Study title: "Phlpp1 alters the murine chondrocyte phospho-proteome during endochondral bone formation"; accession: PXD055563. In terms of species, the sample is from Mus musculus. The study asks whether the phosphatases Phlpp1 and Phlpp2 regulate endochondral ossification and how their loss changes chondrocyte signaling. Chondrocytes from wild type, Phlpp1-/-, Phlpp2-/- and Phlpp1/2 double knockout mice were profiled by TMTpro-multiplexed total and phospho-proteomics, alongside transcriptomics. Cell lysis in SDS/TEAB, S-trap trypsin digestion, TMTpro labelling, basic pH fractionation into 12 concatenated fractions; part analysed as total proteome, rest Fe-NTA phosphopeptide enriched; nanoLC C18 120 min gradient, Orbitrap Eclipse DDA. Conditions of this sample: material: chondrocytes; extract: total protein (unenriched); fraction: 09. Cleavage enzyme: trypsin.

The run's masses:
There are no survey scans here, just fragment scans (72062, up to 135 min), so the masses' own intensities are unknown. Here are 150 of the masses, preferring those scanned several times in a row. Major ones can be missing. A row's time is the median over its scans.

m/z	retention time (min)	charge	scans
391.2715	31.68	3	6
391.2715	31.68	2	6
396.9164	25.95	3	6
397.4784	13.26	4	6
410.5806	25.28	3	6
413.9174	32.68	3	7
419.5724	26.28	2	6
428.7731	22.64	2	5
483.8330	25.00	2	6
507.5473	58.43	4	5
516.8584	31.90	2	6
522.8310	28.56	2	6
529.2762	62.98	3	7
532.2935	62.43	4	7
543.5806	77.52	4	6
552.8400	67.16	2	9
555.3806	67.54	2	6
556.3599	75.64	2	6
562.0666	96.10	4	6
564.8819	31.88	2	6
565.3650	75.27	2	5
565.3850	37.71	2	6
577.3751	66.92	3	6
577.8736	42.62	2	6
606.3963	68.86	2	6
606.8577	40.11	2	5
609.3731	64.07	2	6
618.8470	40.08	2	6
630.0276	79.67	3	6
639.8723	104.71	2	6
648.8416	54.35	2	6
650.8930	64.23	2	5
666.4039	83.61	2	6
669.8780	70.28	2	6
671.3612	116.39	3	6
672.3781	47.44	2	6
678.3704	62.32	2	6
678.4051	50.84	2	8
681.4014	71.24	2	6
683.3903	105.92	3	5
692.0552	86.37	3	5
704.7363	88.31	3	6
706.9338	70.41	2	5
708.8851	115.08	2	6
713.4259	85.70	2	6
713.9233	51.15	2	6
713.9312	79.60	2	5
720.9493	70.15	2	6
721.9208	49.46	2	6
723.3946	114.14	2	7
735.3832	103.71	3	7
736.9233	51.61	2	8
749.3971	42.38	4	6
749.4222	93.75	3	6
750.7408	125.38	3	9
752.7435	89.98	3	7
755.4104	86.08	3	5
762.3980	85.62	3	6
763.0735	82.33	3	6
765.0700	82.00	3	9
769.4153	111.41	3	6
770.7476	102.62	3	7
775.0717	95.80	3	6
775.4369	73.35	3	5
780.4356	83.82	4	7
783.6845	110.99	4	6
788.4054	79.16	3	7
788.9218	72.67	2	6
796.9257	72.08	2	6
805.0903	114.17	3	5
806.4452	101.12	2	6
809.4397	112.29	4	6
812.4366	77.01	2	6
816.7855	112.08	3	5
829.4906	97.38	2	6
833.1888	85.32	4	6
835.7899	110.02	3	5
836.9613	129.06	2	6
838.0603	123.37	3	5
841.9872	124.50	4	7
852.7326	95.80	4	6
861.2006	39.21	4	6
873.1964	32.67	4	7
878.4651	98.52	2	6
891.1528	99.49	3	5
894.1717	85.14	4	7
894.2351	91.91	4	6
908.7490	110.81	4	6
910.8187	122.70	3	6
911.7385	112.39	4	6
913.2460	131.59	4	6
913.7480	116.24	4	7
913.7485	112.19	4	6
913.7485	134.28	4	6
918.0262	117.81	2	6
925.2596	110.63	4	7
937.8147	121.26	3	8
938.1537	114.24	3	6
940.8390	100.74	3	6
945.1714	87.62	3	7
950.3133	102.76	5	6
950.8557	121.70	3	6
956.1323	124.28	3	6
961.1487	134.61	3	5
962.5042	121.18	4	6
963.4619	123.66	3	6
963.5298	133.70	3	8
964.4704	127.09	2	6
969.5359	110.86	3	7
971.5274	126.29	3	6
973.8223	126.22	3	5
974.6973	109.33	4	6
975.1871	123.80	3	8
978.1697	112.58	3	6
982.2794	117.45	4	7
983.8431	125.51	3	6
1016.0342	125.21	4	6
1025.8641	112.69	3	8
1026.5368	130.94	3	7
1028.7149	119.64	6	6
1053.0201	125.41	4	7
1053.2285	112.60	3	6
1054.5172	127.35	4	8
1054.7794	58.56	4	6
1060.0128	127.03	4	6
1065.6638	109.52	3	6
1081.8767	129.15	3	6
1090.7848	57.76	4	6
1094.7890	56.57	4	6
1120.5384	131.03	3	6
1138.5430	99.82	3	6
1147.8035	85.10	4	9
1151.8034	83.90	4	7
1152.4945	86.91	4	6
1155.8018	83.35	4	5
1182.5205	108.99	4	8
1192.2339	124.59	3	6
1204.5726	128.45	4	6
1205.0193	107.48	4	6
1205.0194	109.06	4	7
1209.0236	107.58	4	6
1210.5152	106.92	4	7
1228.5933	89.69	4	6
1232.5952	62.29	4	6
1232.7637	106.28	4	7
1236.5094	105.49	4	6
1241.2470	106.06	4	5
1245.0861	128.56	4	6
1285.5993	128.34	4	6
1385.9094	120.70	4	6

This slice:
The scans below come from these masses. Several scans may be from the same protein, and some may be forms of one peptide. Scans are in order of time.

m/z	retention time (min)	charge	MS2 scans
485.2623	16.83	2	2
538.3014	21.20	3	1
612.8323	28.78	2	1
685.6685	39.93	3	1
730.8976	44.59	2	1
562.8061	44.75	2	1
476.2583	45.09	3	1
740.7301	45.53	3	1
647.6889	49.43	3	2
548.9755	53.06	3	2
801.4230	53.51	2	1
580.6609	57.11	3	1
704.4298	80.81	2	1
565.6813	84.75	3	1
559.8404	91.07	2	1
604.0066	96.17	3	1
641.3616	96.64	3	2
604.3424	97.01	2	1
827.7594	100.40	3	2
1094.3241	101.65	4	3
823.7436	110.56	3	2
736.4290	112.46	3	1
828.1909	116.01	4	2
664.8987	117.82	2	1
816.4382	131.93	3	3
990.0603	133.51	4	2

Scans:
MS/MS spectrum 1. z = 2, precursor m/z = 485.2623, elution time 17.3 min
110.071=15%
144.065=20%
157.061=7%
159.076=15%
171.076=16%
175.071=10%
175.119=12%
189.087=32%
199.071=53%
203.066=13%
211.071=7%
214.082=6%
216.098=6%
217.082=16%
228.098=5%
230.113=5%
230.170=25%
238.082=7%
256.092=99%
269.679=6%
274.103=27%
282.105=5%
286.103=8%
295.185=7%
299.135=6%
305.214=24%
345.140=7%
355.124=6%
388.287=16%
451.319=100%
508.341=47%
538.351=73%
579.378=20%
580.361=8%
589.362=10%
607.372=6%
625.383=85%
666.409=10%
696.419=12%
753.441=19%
Assignment: DTGASSK[+304.2071], 0.98
Labelled peaks: 157.061 is int. SS-H2O; 159.076 is int. TG; 175.071 is int. SS; 189.087 is a2; 199.071 is b2-H2O; 216.098 is int. GAS; 217.082 is b2; 230.113 is int. TGA; 256.092 is b3-H2O; 274.103 is b3; 305.214 is tag ion; 345.140 is b4; 451.319 is y1; 538.351 is y2; 607.372 is y3-H2O; 625.383 is y3; 696.419 is y4; 753.441 is y5

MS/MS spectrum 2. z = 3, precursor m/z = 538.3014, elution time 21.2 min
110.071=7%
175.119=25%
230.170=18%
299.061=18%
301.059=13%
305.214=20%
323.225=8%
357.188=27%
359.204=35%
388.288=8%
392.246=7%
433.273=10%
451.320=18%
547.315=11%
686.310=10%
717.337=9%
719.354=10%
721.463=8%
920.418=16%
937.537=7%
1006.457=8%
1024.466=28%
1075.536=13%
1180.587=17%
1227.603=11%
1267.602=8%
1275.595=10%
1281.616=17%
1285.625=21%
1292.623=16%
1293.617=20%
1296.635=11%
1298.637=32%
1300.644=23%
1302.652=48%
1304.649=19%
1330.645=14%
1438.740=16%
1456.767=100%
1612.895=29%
Assignment: [+304.2071]-QNESENRK[+304.2071], 0.90
Labelled peaks: 305.214 is tag ion; 433.273 is b1; 451.320 is y1; 547.315 is b2; 721.463 is y3; 937.537 is y5; 1612.895 is parent

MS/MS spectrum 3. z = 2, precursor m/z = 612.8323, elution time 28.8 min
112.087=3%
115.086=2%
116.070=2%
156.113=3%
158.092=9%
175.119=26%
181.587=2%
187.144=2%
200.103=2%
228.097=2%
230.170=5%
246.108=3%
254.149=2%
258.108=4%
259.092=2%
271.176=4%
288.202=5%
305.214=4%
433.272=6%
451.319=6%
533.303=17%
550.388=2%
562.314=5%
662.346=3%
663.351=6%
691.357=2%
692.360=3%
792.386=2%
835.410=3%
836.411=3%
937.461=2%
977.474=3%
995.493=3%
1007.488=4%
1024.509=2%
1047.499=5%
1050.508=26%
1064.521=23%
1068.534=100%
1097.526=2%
Assignment: [+304.2071]-QEESGTLR isolated at M+1, 0.99
Labelled peaks: 112.087 is immonium R-NH3; 158.092 is y1-NH3; 175.119 is y1; 228.097 is int. SGT-H2O; 246.108 is int. SGT; 271.176 is y2-NH3; 288.202 is y2; 305.214 is tag ion; 433.272 is b1; 533.303 is y5; 562.314 is b2; 662.346 is y6; 663.351 is y6 M+1; 691.357 is b3; 692.360 is b3 M+1; 835.410 is b5; 836.411 is b5 M+1

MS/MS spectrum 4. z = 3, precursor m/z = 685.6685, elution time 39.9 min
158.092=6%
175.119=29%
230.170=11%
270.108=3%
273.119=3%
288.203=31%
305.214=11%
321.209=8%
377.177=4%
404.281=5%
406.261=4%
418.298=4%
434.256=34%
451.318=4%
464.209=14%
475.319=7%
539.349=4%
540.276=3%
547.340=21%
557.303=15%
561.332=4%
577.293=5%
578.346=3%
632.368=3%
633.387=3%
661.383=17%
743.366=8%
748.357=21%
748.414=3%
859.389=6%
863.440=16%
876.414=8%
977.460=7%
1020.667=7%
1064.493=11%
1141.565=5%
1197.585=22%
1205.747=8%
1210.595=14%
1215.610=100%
Assignment: [+304.2071]-EINSDQSTQGNISSDR, 0.99
Labelled peaks: 158.092 is y1-NH3; 175.119 is y1; 273.119 is y2-NH3; 305.214 is tag ion; 377.177 is y3; 406.261 is a1; 434.256 is b1; 464.209 is y4; 547.340 is b2; 577.293 is y5; 633.387 is a3; 661.383 is b3; 748.357 is y7; 748.414 is b4; 859.389 is y8-NH3; 863.440 is b5; 876.414 is y8; 977.460 is y9; 1064.493 is y10

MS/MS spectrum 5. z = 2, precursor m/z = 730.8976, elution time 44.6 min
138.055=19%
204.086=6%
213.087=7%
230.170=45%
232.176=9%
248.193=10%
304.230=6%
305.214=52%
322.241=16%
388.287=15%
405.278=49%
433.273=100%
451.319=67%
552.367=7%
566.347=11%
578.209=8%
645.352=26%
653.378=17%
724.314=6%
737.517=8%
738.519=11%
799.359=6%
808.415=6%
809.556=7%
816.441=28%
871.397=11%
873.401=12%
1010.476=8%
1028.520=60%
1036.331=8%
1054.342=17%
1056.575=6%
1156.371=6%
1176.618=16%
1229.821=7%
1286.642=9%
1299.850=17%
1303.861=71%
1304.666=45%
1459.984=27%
Assignment: [+304.2071]-QPDYSDK[+304.2071], 0.99
Labelled peaks: 213.087 is int. PD; 305.214 is tag ion; 405.278 is a1; 433.273 is b1; 451.319 is y1; 566.347 is y2; 578.209 is int. PDYSD; 645.352 is b3; 653.378 is y3; 808.415 is b4; 816.441 is y4; 1010.476 is b6; 1028.520 is y6

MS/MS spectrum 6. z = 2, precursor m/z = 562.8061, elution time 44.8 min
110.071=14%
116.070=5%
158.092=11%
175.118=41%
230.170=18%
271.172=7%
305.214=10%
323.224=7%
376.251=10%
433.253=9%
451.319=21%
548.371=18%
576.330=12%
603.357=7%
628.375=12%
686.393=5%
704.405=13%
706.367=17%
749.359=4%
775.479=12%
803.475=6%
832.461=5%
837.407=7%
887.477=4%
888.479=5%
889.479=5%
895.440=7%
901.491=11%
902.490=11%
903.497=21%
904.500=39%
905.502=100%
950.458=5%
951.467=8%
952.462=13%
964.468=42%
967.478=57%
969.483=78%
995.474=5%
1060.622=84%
Assignment: [+304.2071]-AGEGSMLR, 0.90
Labelled peaks: 158.092 is y1-NH3; 175.118 is y1; 271.172 is y2-NH3; 305.214 is tag ion; 376.251 is b1; 706.367 is b5; 749.359 is y7; 837.407 is b6

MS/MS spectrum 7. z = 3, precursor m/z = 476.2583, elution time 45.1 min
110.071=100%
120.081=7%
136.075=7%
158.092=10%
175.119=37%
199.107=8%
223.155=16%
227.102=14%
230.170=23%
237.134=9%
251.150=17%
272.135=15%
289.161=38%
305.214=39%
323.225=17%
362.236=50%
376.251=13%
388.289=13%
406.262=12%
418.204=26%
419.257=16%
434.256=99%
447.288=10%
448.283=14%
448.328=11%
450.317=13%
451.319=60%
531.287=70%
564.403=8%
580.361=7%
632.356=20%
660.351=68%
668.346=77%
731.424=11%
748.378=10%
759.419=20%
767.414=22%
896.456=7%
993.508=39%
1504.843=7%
Assignment: [+304.2071]-EPEVHLENR, 0.99
Labelled peaks: 110.071 is immonium H; 158.092 is y1-NH3; 175.119 is y1; 199.107 is int. PE-CO; 223.155 is int. HL-CO; 227.102 is int. PE; 237.134 is int. VH; 251.150 is int. HL; 272.135 is y2-NH3; 289.161 is y2; 305.214 is tag ion; 406.262 is a1; 418.204 is y3; 434.256 is b1; 531.287 is y4; 632.356 is a3; 660.351 is b3; 668.346 is y5; 731.424 is a4; 759.419 is b4; 767.414 is y6; 896.456 is y7; 993.508 is y8

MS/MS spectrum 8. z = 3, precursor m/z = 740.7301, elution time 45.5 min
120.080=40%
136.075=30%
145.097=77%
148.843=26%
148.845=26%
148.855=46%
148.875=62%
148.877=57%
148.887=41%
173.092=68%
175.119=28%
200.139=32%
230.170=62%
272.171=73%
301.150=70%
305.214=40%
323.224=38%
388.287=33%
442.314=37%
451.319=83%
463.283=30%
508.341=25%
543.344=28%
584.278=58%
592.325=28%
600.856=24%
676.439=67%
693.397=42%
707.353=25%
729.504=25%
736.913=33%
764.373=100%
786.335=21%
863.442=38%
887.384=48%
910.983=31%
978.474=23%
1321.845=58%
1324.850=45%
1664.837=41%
Assignment: TAQVGGSFSGQDSDK[+304.2071]K[+304.2071], 0.99
Labelled peaks: 120.080 is immonium F; 145.097 is a2; 173.092 is b2; 301.150 is b3; 305.214 is tag ion; 442.314 is y2(2+); 451.319 is y1; 543.344 is y4(2+); 600.856 is y5(2+); 693.397 is y7(2+); 736.913 is y8(2+); 910.983 is y12(2+)

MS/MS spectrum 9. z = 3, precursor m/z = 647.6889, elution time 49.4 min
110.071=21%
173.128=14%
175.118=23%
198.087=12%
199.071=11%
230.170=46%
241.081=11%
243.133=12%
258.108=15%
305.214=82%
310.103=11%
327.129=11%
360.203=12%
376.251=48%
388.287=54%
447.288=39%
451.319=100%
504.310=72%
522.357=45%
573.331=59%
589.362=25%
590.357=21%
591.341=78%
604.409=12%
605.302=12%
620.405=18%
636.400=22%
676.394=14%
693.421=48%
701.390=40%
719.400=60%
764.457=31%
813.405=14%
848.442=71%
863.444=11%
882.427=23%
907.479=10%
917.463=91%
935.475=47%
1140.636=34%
Assignment: [+304.2071]-AAGSQESLEAGNAK[+304.2071], 0.99
Labelled peaks: 243.133 is int. LE; 258.108 is int. QE; 305.214 is tag ion; 376.251 is b1; 447.288 is b2; 451.319 is y1; 504.310 is b3; 522.357 is y2; 573.331 is b4-H2O; 591.341 is b4; 636.400 is y3; 676.394 is y4-NH3; 693.421 is y4; 701.390 is b5-H2O; 719.400 is b5; 764.457 is y5; 848.442 is b6; 907.479 is a7; 917.463 is b7-H2O; 935.475 is b7

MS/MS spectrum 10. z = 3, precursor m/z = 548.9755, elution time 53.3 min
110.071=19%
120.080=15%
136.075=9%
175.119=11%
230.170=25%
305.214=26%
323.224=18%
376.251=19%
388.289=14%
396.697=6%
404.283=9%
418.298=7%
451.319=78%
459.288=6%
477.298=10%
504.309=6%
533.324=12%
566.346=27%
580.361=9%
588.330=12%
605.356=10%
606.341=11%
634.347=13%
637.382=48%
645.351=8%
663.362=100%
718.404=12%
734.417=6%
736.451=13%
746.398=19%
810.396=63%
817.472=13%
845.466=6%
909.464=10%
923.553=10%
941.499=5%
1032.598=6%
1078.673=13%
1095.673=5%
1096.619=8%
Assignment: [+304.2071]-ATEGM[+15.9949]VVADK[+304.2071], 0.99
Labelled peaks: 305.214 is tag ion; 376.251 is b1; 451.319 is y1; 459.288 is b2-H2O; 477.298 is b2; 566.346 is y2; 588.330 is b3-H2O; 606.341 is b3; 637.382 is y3; 645.351 is b4-H2O; 663.362 is b4; 736.451 is y4; 746.398 is b5-CH4SO; 810.396 is b5; 845.466 is b6-CH4SO; 909.464 is b6

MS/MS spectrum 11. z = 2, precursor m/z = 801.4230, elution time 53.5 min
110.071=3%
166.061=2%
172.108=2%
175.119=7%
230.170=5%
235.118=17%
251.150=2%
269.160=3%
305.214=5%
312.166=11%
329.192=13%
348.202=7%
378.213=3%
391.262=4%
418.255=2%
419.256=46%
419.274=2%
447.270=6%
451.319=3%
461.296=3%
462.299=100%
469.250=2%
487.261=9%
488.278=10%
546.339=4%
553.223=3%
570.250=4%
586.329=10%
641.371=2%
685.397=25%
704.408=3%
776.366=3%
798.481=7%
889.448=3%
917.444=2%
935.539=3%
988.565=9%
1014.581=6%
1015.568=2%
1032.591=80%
Assignment: [+304.2071]-NC[+47.9847]PHIVVGTPGR, 0.90
Labelled peaks: 110.071 is immonium H; 175.119 is y1; 235.118 is int. PH; 251.150 is int. HI; 305.214 is tag ion; 312.166 is y3-NH3; 329.192 is y3; 348.202 is int. PHI; 391.262 is a1; 419.256 is b1; 447.270 is int. PHIV; 469.250 is y5-H2O; 487.261 is y5; 546.339 is int. PHIVV; 553.223 is b2-NH3; 570.250 is b2; 586.329 is y6; 685.397 is y7; 798.481 is y8; 889.448 is a5; 917.444 is b5; 935.539 is y9; 1014.581 is y10-H2O; 1015.568 is y10-NH3; 1032.591 is y10

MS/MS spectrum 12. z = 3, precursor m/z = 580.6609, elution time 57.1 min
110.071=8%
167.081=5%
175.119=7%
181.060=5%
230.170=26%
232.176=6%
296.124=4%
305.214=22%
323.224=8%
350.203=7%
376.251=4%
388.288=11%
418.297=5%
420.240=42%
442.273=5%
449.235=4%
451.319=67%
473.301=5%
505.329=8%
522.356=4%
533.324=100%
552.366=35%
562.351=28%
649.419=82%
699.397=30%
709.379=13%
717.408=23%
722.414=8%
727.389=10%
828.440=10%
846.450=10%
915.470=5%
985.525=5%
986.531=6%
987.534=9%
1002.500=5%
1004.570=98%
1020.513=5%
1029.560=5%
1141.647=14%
Assignment: [+304.2071]-DLPSESSAPTK[+304.2071], 0.99
Labelled peaks: 305.214 is tag ion; 420.240 is b1; 451.319 is y1; 505.329 is a2; 533.324 is b2; 552.366 is y2; 649.419 is y3; 699.397 is b4-H2O; 717.408 is b4; 828.440 is b5-H2O; 846.450 is b5; 915.470 is b6-H2O; 1002.500 is b7-H2O; 1020.513 is b7

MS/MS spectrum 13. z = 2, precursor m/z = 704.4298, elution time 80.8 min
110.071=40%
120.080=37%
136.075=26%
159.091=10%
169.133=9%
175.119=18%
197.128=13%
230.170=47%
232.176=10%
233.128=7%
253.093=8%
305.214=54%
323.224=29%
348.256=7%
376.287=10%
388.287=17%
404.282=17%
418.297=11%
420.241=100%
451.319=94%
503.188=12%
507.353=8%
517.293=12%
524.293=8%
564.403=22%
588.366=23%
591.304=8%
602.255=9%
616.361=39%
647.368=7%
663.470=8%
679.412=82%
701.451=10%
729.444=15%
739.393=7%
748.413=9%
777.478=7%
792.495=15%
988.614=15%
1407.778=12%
Assignment: [+304.2071]-DPVLPMK[+304.2071], 0.98
Labelled peaks: 169.133 is int. PV-CO; 197.128 is int. PV; 305.214 is tag ion; 420.241 is b1; 451.319 is y1; 517.293 is b2; 588.366 is a3; 616.361 is b3; 679.412 is y3; 701.451 is a4; 729.444 is b4; 792.495 is y4; 988.614 is y6

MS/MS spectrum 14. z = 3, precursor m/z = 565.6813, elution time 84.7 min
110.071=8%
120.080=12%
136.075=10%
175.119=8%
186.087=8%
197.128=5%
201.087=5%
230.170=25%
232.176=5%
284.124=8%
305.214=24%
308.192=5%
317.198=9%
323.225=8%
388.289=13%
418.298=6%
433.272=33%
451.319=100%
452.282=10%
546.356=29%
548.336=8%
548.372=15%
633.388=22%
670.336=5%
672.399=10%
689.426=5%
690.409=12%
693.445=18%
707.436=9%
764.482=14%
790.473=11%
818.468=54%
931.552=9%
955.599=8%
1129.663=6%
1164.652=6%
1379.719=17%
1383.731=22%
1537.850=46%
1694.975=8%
Assignment: [+304.2071]-QLSGQLAELK[+304.2071], 0.99
Labelled peaks: 186.087 is int. GQ; 201.087 is int. AE; 305.214 is tag ion; 433.272 is b1; 451.319 is y1; 546.356 is b2; 633.388 is b3; 672.399 is b4-H2O; 690.409 is b4; 693.445 is y3; 764.482 is y4; 790.473 is a5; 818.468 is b5; 931.552 is b6

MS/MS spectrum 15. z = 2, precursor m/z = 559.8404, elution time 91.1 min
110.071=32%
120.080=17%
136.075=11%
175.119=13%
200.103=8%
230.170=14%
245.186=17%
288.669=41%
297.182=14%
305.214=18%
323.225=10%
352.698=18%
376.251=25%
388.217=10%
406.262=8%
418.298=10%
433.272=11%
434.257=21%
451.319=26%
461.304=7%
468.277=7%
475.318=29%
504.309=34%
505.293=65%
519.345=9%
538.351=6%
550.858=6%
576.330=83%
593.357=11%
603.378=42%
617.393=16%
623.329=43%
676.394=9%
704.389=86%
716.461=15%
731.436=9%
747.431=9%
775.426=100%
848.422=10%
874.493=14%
Assignment: [+304.2071]-EAAQAVLL, 0.98
Labelled peaks: 200.103 is int. AQ; 245.186 is y2; 305.214 is tag ion; 406.262 is a1; 434.257 is b1; 505.293 is b2; 576.330 is b3; 676.394 is a4; 704.389 is b4; 747.431 is a5; 775.426 is b5; 874.493 is b6

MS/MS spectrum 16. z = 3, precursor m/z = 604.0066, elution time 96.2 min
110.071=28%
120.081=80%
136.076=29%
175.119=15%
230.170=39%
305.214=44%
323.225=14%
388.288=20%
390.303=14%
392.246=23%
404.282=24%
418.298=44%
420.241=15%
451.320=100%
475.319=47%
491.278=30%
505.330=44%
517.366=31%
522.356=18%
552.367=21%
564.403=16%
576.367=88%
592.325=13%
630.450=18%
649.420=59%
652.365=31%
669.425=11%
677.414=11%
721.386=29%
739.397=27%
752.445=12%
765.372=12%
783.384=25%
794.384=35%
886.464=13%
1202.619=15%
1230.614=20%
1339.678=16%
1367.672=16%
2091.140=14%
Assignment: [+304.2071]-SIM[+15.9949]SFFQPTK[+304.2071], 0.99
Labelled peaks: 120.081 is immonium F; 305.214 is tag ion; 392.246 is b1; 451.320 is y1; 505.330 is b2; 552.367 is y2; 649.420 is y3; 652.365 is b3; 721.386 is b4-H2O; 739.397 is b4; 886.464 is b5

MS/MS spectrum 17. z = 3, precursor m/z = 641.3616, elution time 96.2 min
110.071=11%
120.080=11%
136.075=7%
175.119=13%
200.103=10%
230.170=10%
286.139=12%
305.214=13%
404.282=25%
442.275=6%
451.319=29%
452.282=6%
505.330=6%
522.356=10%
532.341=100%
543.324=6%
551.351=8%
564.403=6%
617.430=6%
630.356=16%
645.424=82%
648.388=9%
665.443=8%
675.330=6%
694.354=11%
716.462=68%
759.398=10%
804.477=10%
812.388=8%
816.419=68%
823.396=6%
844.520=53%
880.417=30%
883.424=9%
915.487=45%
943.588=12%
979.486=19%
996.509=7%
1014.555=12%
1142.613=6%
Assignment: [+304.2071]-VQIAQVVGESTAM[+15.9949]LR, 0.99
Labelled peaks: 175.119 is y1; 200.103 is int. AQ; 286.139 is int. VGE; 305.214 is tag ion; 404.282 is b1; 442.275 is y4-CH4SO; 532.341 is b2; 543.324 is y5-CH4SO; 617.430 is a3; 630.356 is y6-CH4SO; 645.424 is b3; 694.354 is y6; 716.462 is b4; 759.398 is y7-CH4SO; 816.419 is y8-CH4SO; 823.396 is y7; 844.520 is b5; 880.417 is y8; 915.487 is y9-CH4SO; 943.588 is b6; 979.486 is y9; 1014.555 is y10-CH4SO; 1142.613 is y11-CH4SO

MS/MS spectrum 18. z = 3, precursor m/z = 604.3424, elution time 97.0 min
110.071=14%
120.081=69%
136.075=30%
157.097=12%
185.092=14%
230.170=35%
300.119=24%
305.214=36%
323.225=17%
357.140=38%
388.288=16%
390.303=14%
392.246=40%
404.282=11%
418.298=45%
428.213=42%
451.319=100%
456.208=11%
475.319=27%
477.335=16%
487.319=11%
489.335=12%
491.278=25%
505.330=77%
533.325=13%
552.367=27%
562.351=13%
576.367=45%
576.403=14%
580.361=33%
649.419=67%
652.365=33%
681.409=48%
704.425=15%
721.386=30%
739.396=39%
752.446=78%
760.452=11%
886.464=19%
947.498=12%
Assignment: [+304.2071]-SIM[+15.9949]SFFQPTK[+304.2071] isolated at M+1, 0.99
Labelled peaks: 120.081 is immonium F; 305.214 is tag ion; 392.246 is b1; 451.319 is y1; 477.335 is a2; 487.319 is b2-H2O; 505.330 is b2; 552.367 is y2; 649.419 is y3; 652.365 is b3; 721.386 is b4-H2O; 739.396 is b4; 760.452 is y4-NH3; 886.464 is b5

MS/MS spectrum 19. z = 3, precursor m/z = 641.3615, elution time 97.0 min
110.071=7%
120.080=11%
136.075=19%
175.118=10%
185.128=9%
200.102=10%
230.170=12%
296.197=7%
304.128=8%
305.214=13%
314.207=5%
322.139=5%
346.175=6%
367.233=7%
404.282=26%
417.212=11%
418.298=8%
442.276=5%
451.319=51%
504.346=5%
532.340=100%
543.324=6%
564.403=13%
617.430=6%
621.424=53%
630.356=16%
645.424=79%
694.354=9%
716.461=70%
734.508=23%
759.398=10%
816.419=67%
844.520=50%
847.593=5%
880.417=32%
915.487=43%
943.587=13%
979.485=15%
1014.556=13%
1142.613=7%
Same precursor as scan 17. Recurring here: that scan's b3, b4, b5, b6, y1, y6, y8 and y9.
Assignment: [+304.2071]-VQIAQVVGESTAM[+15.9949]LR, 0.99
Labelled peaks: 175.118 is y1; 185.128 is int. IA; 200.102 is int. AQ; 305.214 is tag ion; 404.282 is b1; 442.276 is y4-CH4SO; 504.346 is a2; 532.340 is b2; 543.324 is y5-CH4SO; 617.430 is a3; 630.356 is y6-CH4SO; 645.424 is b3; 694.354 is y6; 716.461 is b4; 759.398 is y7-CH4SO; 816.419 is y8-CH4SO; 844.520 is b5; 880.417 is y8; 915.487 is y9-CH4SO; 943.587 is b6; 979.485 is y9; 1014.556 is y10-CH4SO; 1142.613 is y11-CH4SO

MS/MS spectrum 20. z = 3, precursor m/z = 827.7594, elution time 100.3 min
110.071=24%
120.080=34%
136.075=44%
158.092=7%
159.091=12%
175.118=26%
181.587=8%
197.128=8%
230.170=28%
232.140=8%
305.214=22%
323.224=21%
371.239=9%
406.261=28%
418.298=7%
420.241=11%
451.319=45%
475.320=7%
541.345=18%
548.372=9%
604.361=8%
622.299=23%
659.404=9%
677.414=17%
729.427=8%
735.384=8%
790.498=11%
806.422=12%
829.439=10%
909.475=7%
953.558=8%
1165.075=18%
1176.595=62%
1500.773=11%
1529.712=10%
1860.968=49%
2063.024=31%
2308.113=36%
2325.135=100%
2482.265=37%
Assignment: [+304.2071]-DSDLATQNRPLWQC[+57.0215]FLGR, 0.90
Labelled peaks: 120.080 is immonium F; 158.092 is y1-NH3; 159.091 is immonium W; 175.118 is y1; 232.140 is y2; 305.214 is tag ion; 420.241 is b1; 622.299 is b3; 735.384 is b4; 806.422 is b5; 1176.595 is y9

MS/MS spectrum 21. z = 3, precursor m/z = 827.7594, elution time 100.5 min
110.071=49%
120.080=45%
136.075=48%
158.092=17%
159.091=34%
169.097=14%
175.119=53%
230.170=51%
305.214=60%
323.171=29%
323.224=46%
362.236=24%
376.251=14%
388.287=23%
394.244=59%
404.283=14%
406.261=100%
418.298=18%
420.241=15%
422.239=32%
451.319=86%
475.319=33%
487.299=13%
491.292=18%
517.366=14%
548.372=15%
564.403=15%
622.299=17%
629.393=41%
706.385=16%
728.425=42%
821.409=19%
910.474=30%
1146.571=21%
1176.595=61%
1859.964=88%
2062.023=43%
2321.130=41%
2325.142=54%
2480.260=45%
Same precursor as scan 20 and at about the same time. Shared peaks include scan 20's b1, b3, y1 and y9.
Assignment: [+304.2071]-DSDLATQNRPLWQC[+57.0215]FLGR, 0.60
Labelled peaks: 120.080 is immonium F; 158.092 is y1-NH3; 159.091 is immonium W; 175.119 is y1; 305.214 is tag ion; 420.241 is b1; 622.299 is b3; 1176.595 is y9; 1859.964 is y15; 2062.023 is y17

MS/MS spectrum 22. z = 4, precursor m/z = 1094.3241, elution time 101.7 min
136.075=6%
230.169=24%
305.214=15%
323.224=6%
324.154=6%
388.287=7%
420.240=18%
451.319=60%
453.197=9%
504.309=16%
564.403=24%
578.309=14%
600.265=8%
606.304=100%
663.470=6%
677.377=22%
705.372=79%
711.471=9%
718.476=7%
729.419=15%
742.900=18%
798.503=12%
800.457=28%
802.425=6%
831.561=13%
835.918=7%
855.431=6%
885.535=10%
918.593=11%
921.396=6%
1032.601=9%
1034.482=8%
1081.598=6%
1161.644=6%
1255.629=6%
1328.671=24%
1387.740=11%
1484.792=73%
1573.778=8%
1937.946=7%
Assignment: [+304.2071]-AQPGAAPGLYQQSAEGSSGQSTATNSQSYTIISPAVLK[+304.2071], 0.60
Labelled peaks: 136.075 is immonium Y; 305.214 is tag ion; 451.319 is y1; 504.309 is b2; 564.403 is y2; 663.470 is y3; 729.419 is b5; 800.457 is b6; 831.561 is y5; 918.593 is y6

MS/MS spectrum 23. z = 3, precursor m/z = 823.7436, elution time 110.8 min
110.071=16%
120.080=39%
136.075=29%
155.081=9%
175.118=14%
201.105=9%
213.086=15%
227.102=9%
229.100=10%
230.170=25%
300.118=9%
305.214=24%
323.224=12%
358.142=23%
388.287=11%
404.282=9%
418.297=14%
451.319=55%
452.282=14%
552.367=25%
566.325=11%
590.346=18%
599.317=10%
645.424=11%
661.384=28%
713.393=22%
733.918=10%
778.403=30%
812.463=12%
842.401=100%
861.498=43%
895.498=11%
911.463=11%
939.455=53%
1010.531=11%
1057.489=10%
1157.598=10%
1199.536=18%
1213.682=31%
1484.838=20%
Assignment: [+304.2071]-FM[+15.9949]QDPMEIFVDDETK[+304.2071], 0.99
Labelled peaks: 120.080 is immonium F; 201.105 is int. PM-CO; 213.086 is int. DP; 229.100 is int. PM; 305.214 is tag ion; 358.142 is int. PME; 451.319 is y1; 452.282 is b1; 552.367 is y2; 599.317 is b2; 778.403 is b4-CH4SO; 842.401 is b4; 911.463 is y5; 939.455 is b5; 1010.531 is y6; 1157.598 is y7; 1199.536 is b7

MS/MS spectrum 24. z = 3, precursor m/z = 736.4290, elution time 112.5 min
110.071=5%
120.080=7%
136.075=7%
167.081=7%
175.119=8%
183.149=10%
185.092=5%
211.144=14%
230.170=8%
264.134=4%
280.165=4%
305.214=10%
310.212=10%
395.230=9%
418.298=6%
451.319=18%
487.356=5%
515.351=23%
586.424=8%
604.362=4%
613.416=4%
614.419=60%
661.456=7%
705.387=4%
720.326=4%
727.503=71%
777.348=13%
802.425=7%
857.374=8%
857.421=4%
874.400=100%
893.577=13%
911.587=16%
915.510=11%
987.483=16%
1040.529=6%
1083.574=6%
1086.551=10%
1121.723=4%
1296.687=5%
Assignment: [+304.2071]-PLVLPSPLVIPGSNSQER, 0.99
Labelled peaks: 167.081 is int. PS-H2O; 175.119 is y1; 183.149 is int. LP-CO; 185.092 is int. PS; 211.144 is int. LP; 305.214 is tag ion; 310.212 is int. VLP; 395.230 is int. LPSP; 487.356 is a2; 515.351 is b2; 586.424 is a3; 614.419 is b3; 720.326 is y6; 727.503 is b4; 777.348 is y7; 857.374 is y8-NH3; 874.400 is y8; 893.577 is b6-H2O; 911.587 is b6; 987.483 is y9; 1086.551 is y10; 1121.723 is b8; 1296.687 is y12

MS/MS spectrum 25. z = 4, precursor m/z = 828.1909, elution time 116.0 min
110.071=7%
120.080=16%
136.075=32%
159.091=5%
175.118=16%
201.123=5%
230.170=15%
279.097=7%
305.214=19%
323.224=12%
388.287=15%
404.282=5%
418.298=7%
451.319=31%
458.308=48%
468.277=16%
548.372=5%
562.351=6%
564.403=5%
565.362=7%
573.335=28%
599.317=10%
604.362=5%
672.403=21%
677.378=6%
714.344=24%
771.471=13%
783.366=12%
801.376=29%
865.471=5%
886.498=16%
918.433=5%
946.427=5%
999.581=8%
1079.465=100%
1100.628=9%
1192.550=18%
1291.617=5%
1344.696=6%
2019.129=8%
Assignment: [+304.2071]-YMDSYDIVLEK[+304.2071]DETLDVVN[+0.9840]GLLR, 0.99
Labelled peaks: 136.075 is immonium Y; 175.118 is y1; 279.097 is int. YD; 305.214 is tag ion; 458.308 is y4; 468.277 is b1; 562.351 is int. EK[+304.2071]; 573.335 is y5; 599.317 is b2; 672.403 is y6; 677.378 is int. EK[+304.2071]D; 714.344 is b3; 771.471 is y7; 783.366 is b4-H2O; 801.376 is b4; 886.498 is y8; 946.427 is b5-H2O; 999.581 is y9; 1079.465 is b6; 1100.628 is y10; 1192.550 is b7; 1291.617 is b8; 1344.696 is y12; 2019.129 is y15

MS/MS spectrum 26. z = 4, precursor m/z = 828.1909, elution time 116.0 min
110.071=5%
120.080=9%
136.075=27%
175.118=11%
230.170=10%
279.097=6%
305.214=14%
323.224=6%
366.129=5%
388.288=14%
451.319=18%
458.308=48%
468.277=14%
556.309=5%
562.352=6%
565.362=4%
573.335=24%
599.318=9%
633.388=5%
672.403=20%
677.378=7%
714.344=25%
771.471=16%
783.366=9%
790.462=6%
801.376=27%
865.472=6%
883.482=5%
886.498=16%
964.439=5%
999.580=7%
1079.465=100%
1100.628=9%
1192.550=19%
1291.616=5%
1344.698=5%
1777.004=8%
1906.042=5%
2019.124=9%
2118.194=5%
Same precursor as scan 25 and at about the same time. Recurring here: that scan's y5, y6, y7, y8, y9, y10, y12 and y15.
Assignment: [+304.2071]-YMDSYDIVLEK[+304.2071]DETLDVVN[+0.9840]GLLR, 0.99
Labelled peaks: 136.075 is immonium Y; 175.118 is y1; 279.097 is int. YD; 305.214 is tag ion; 366.129 is int. DSY; 458.308 is y4; 468.277 is b1; 556.309 is y5-NH3; 562.352 is int. EK[+304.2071]; 573.335 is y5; 599.318 is b2; 672.403 is y6; 677.378 is int. EK[+304.2071]D; 714.344 is b3; 771.471 is y7; 783.366 is b4-H2O; 790.462 is int. LEK[+304.2071]D; 801.376 is b4; 886.498 is y8; 964.439 is b5; 999.580 is y9; 1079.465 is b6; 1100.628 is y10; 1192.550 is b7; 1291.616 is b8; 1344.698 is y12; 1777.004 is y13; 1906.042 is y14; 2019.124 is y15; 2118.194 is y16

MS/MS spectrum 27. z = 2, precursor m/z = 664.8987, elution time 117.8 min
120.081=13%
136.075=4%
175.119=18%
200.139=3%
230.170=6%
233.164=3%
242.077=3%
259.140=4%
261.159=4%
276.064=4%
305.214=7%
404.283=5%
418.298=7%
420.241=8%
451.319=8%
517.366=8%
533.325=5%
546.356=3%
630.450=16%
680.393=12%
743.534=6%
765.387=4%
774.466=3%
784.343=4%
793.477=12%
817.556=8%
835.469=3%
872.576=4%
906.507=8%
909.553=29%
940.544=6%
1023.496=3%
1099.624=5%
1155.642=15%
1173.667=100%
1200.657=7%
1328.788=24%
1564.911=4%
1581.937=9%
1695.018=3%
Assignment: [+304.2071]-DIFLFITR, 0.99
Labelled peaks: 120.081 is immonium F; 175.119 is y1; 259.140 is y2-NH3; 305.214 is tag ion; 420.241 is b1; 533.325 is b2; 680.393 is b3; 793.477 is b4; 909.553 is y7; 940.544 is b5; 1328.788 is parent

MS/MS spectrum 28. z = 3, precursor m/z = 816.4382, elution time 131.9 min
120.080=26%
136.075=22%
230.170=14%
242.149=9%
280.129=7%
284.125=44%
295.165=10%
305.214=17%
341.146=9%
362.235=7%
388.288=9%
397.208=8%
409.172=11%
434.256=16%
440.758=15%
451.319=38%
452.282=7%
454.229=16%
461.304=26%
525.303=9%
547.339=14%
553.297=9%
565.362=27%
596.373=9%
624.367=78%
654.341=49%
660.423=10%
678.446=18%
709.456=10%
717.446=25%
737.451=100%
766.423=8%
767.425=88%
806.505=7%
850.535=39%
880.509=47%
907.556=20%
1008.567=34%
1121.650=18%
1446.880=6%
Assignment: [+304.2071]-GVYIIGSSGFDSIPADLGVLY, 0.90
Labelled peaks: 120.080 is immonium F; 136.075 is immonium Y; 284.125 is int. PAD; 295.165 is y2; 305.214 is tag ion; 362.235 is b1; 397.208 is int. IPAD; 454.229 is int. PADLG; 461.304 is b2; 553.297 is int. PADLGV; 596.373 is a3; 624.367 is b3; 709.456 is a4; 737.451 is b4; 850.535 is b5; 907.556 is b6

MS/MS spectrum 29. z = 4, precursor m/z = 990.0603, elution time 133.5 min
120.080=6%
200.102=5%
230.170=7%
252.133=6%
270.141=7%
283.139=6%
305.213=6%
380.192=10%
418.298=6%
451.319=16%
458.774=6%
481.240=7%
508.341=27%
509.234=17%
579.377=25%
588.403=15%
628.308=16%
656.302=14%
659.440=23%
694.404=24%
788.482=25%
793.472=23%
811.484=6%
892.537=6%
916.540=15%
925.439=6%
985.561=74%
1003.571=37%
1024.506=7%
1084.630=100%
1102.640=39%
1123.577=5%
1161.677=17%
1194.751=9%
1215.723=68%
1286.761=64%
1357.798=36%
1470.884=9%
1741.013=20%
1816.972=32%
Assignment: [+304.2071]-LGLAEQSVLAALAQAVSLTPPGQEFPTAVVDAGK[+304.2071], 0.99
Labelled peaks: 120.080 is immonium F; 200.102 is int. AQ; 252.133 is int. PPG; 283.139 is int. PGQ; 305.213 is tag ion; 380.192 is int. PPGQ; 418.298 is b1; 451.319 is y1; 508.341 is y2; 509.234 is int. PPGQE; 579.377 is y3; 588.403 is b3; 656.302 is int. PPGQEF; 659.440 is b4; 694.404 is y4; 788.482 is b5; 793.472 is y5; 892.537 is y6; 916.540 is b6; 985.561 is parent-H2O(4+); 1003.571 is b7; 1084.630 is b8-H2O; 1102.640 is b8; 1161.677 is y9; 1215.723 is b9; 1286.761 is b10; 1357.798 is b11; 1470.884 is b12; 1741.013 is b15; 1816.972 is y15

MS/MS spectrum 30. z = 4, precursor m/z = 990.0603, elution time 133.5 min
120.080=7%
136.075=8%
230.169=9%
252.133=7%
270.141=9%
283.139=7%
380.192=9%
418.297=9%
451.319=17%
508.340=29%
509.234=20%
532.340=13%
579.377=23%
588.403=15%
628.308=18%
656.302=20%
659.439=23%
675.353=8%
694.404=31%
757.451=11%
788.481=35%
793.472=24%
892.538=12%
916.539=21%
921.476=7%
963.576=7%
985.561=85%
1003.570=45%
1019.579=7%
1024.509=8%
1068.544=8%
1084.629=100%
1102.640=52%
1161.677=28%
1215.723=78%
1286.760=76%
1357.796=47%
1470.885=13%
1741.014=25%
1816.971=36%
Same precursor as scan 29 and at about the same time. Shared peaks include scan 29's y1, y2, y3, y4, y5, y6, y9 and y15.
Assignment: [+304.2071]-LGLAEQSVLAALAQAVSLTPPGQEFPTAVVDAGK[+304.2071], 0.99
Labelled peaks: 120.080 is immonium F; 252.133 is int. PPG; 283.139 is int. PGQ; 380.192 is int. PPGQ; 418.297 is b1; 451.319 is y1; 508.340 is y2; 509.234 is int. PPGQE; 579.377 is y3; 588.403 is b3; 656.302 is int. PPGQEF; 659.439 is b4; 694.404 is y4; 788.481 is b5; 793.472 is y5; 892.538 is y6; 916.539 is b6; 963.576 is y7; 985.561 is parent-H2O(4+); 1003.570 is b7; 1084.629 is b8-H2O; 1102.640 is b8; 1161.677 is y9; 1215.723 is b9; 1286.760 is b10; 1357.796 is b11; 1470.885 is b12; 1741.014 is b15; 1816.971 is y15

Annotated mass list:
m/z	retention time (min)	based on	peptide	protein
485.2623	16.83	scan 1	DTGASSK[+304.2071]	Rbm10
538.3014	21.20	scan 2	[+304.2071]-QNESENRK[+304.2071]	Itpr2
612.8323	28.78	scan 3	[+304.2071]-QEESGTLR isolated at M+1	Lig1
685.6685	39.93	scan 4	[+304.2071]-EINSDQSTQGNISSDR	Pds5a
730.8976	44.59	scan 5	[+304.2071]-QPDYSDK[+304.2071]	Ppp1r10
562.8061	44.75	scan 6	[+304.2071]-AGEGSMLR	Itpr2
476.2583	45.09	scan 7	[+304.2071]-EPEVHLENR	Angptl2
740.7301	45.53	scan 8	TAQVGGSFSGQDSDK[+304.2071]K[+304.2071]	Itpr2
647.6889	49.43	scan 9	[+304.2071]-AAGSQESLEAGNAK[+304.2071]	Pds5a
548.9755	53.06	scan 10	[+304.2071]-ATEGM[+15.9949]VVADK[+304.2071]	Psmb7
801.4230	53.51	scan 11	[+304.2071]-NC[+47.9847]PHIVVGTPGR	Ddx39b
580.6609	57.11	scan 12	[+304.2071]-DLPSESSAPTK[+304.2071]	Pdzd8
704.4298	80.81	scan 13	[+304.2071]-DPVLPMK[+304.2071]	Pds5a
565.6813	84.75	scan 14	[+304.2071]-QLSGQLAELK[+304.2071]	Itpr2
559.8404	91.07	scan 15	[+304.2071]-EAAQAVLL	Sptlc1
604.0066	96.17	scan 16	[+304.2071]-SIM[+15.9949]SFFQPTK[+304.2071]	Lig1
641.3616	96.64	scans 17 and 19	[+304.2071]-VQIAQVVGESTAM[+15.9949]LR	Nt5c3b
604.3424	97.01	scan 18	[+304.2071]-SIM[+15.9949]SFFQPTK[+304.2071] isolated at M+1	Lig1
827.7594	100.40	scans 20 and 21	[+304.2071]-DSDLATQNRPLWQC[+57.0215]FLGR	Pds5a
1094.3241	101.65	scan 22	[+304.2071]-AQPGAAPGLYQQSAEGSSGQSTATNSQSYTIISPAVLK[+304.2071] (uncertain)	Rbm10, if the peptide is right
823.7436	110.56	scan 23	[+304.2071]-FM[+15.9949]QDPMEIFVDDETK[+304.2071]	Ddx39b
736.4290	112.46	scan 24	[+304.2071]-PLVLPSPLVIPGSNSQER	Ppp1r10
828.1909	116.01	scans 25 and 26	[+304.2071]-YMDSYDIVLEK[+304.2071]DETLDVVN[+0.9840]GLLR	Nt5c3b
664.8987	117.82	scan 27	[+304.2071]-DIFLFITR	Pds5a
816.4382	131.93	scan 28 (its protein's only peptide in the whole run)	[+304.2071]-GVYIIGSSGFDSIPADLGVLY	Sccpdh (rests on one peptide)
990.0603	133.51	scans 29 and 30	[+304.2071]-LGLAEQSVLAALAQAVSLTPPGQEFPTAVVDAGK[+304.2071]	a variant or close relative of Lig1

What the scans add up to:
- Scans 2, 6, 8 and 14: 4 peptides of Inositol 1,4,5-trisphosphate-gated calcium channel ITPR2 (Itpr2, Q9Z329). These scans cover residues 102-109, 530-537, 1723-1738 and 2662-2671 of its 2701 residues.
- Scans 3, 16, 18, 29 and 30: 3 peptides of DNA ligase 1 (Lig1, P37913) or of its close relatives.
- Scans 4, 9, 13, 20 and 27: 5 peptides of Sister chromatid cohesion protein PDS5 homolog A (Pds5a, Q6A026). These scans cover residues 114-121, 313-330, 1099-1105, 1219-1234 and 1297-1310 of its 1332 residues. Scan 21 may belong here too.
- Scans 5 and 24: 2 peptides of Serine/threonine-protein phosphatase 1 regulatory subunit 10 (Ppp1r10, Q80W00). These scans cover residues 466-483 and 603-609 of its 888 residues.
- Scans 11 and 23: 2 peptides of Spliceosome RNA helicase Ddx39b (Ddx39b, Q9Z1N5). These scans cover residues 164-175 and 242-256 of its 428 residues.
- Scans 17, 19, 25 and 26: 2 peptides of 7-methylguanosine phosphate-specific 5'-nucleotidase (Nt5c3b, Q3UFY7). These scans cover residues 121-135 and 264-286 of its 300 residues.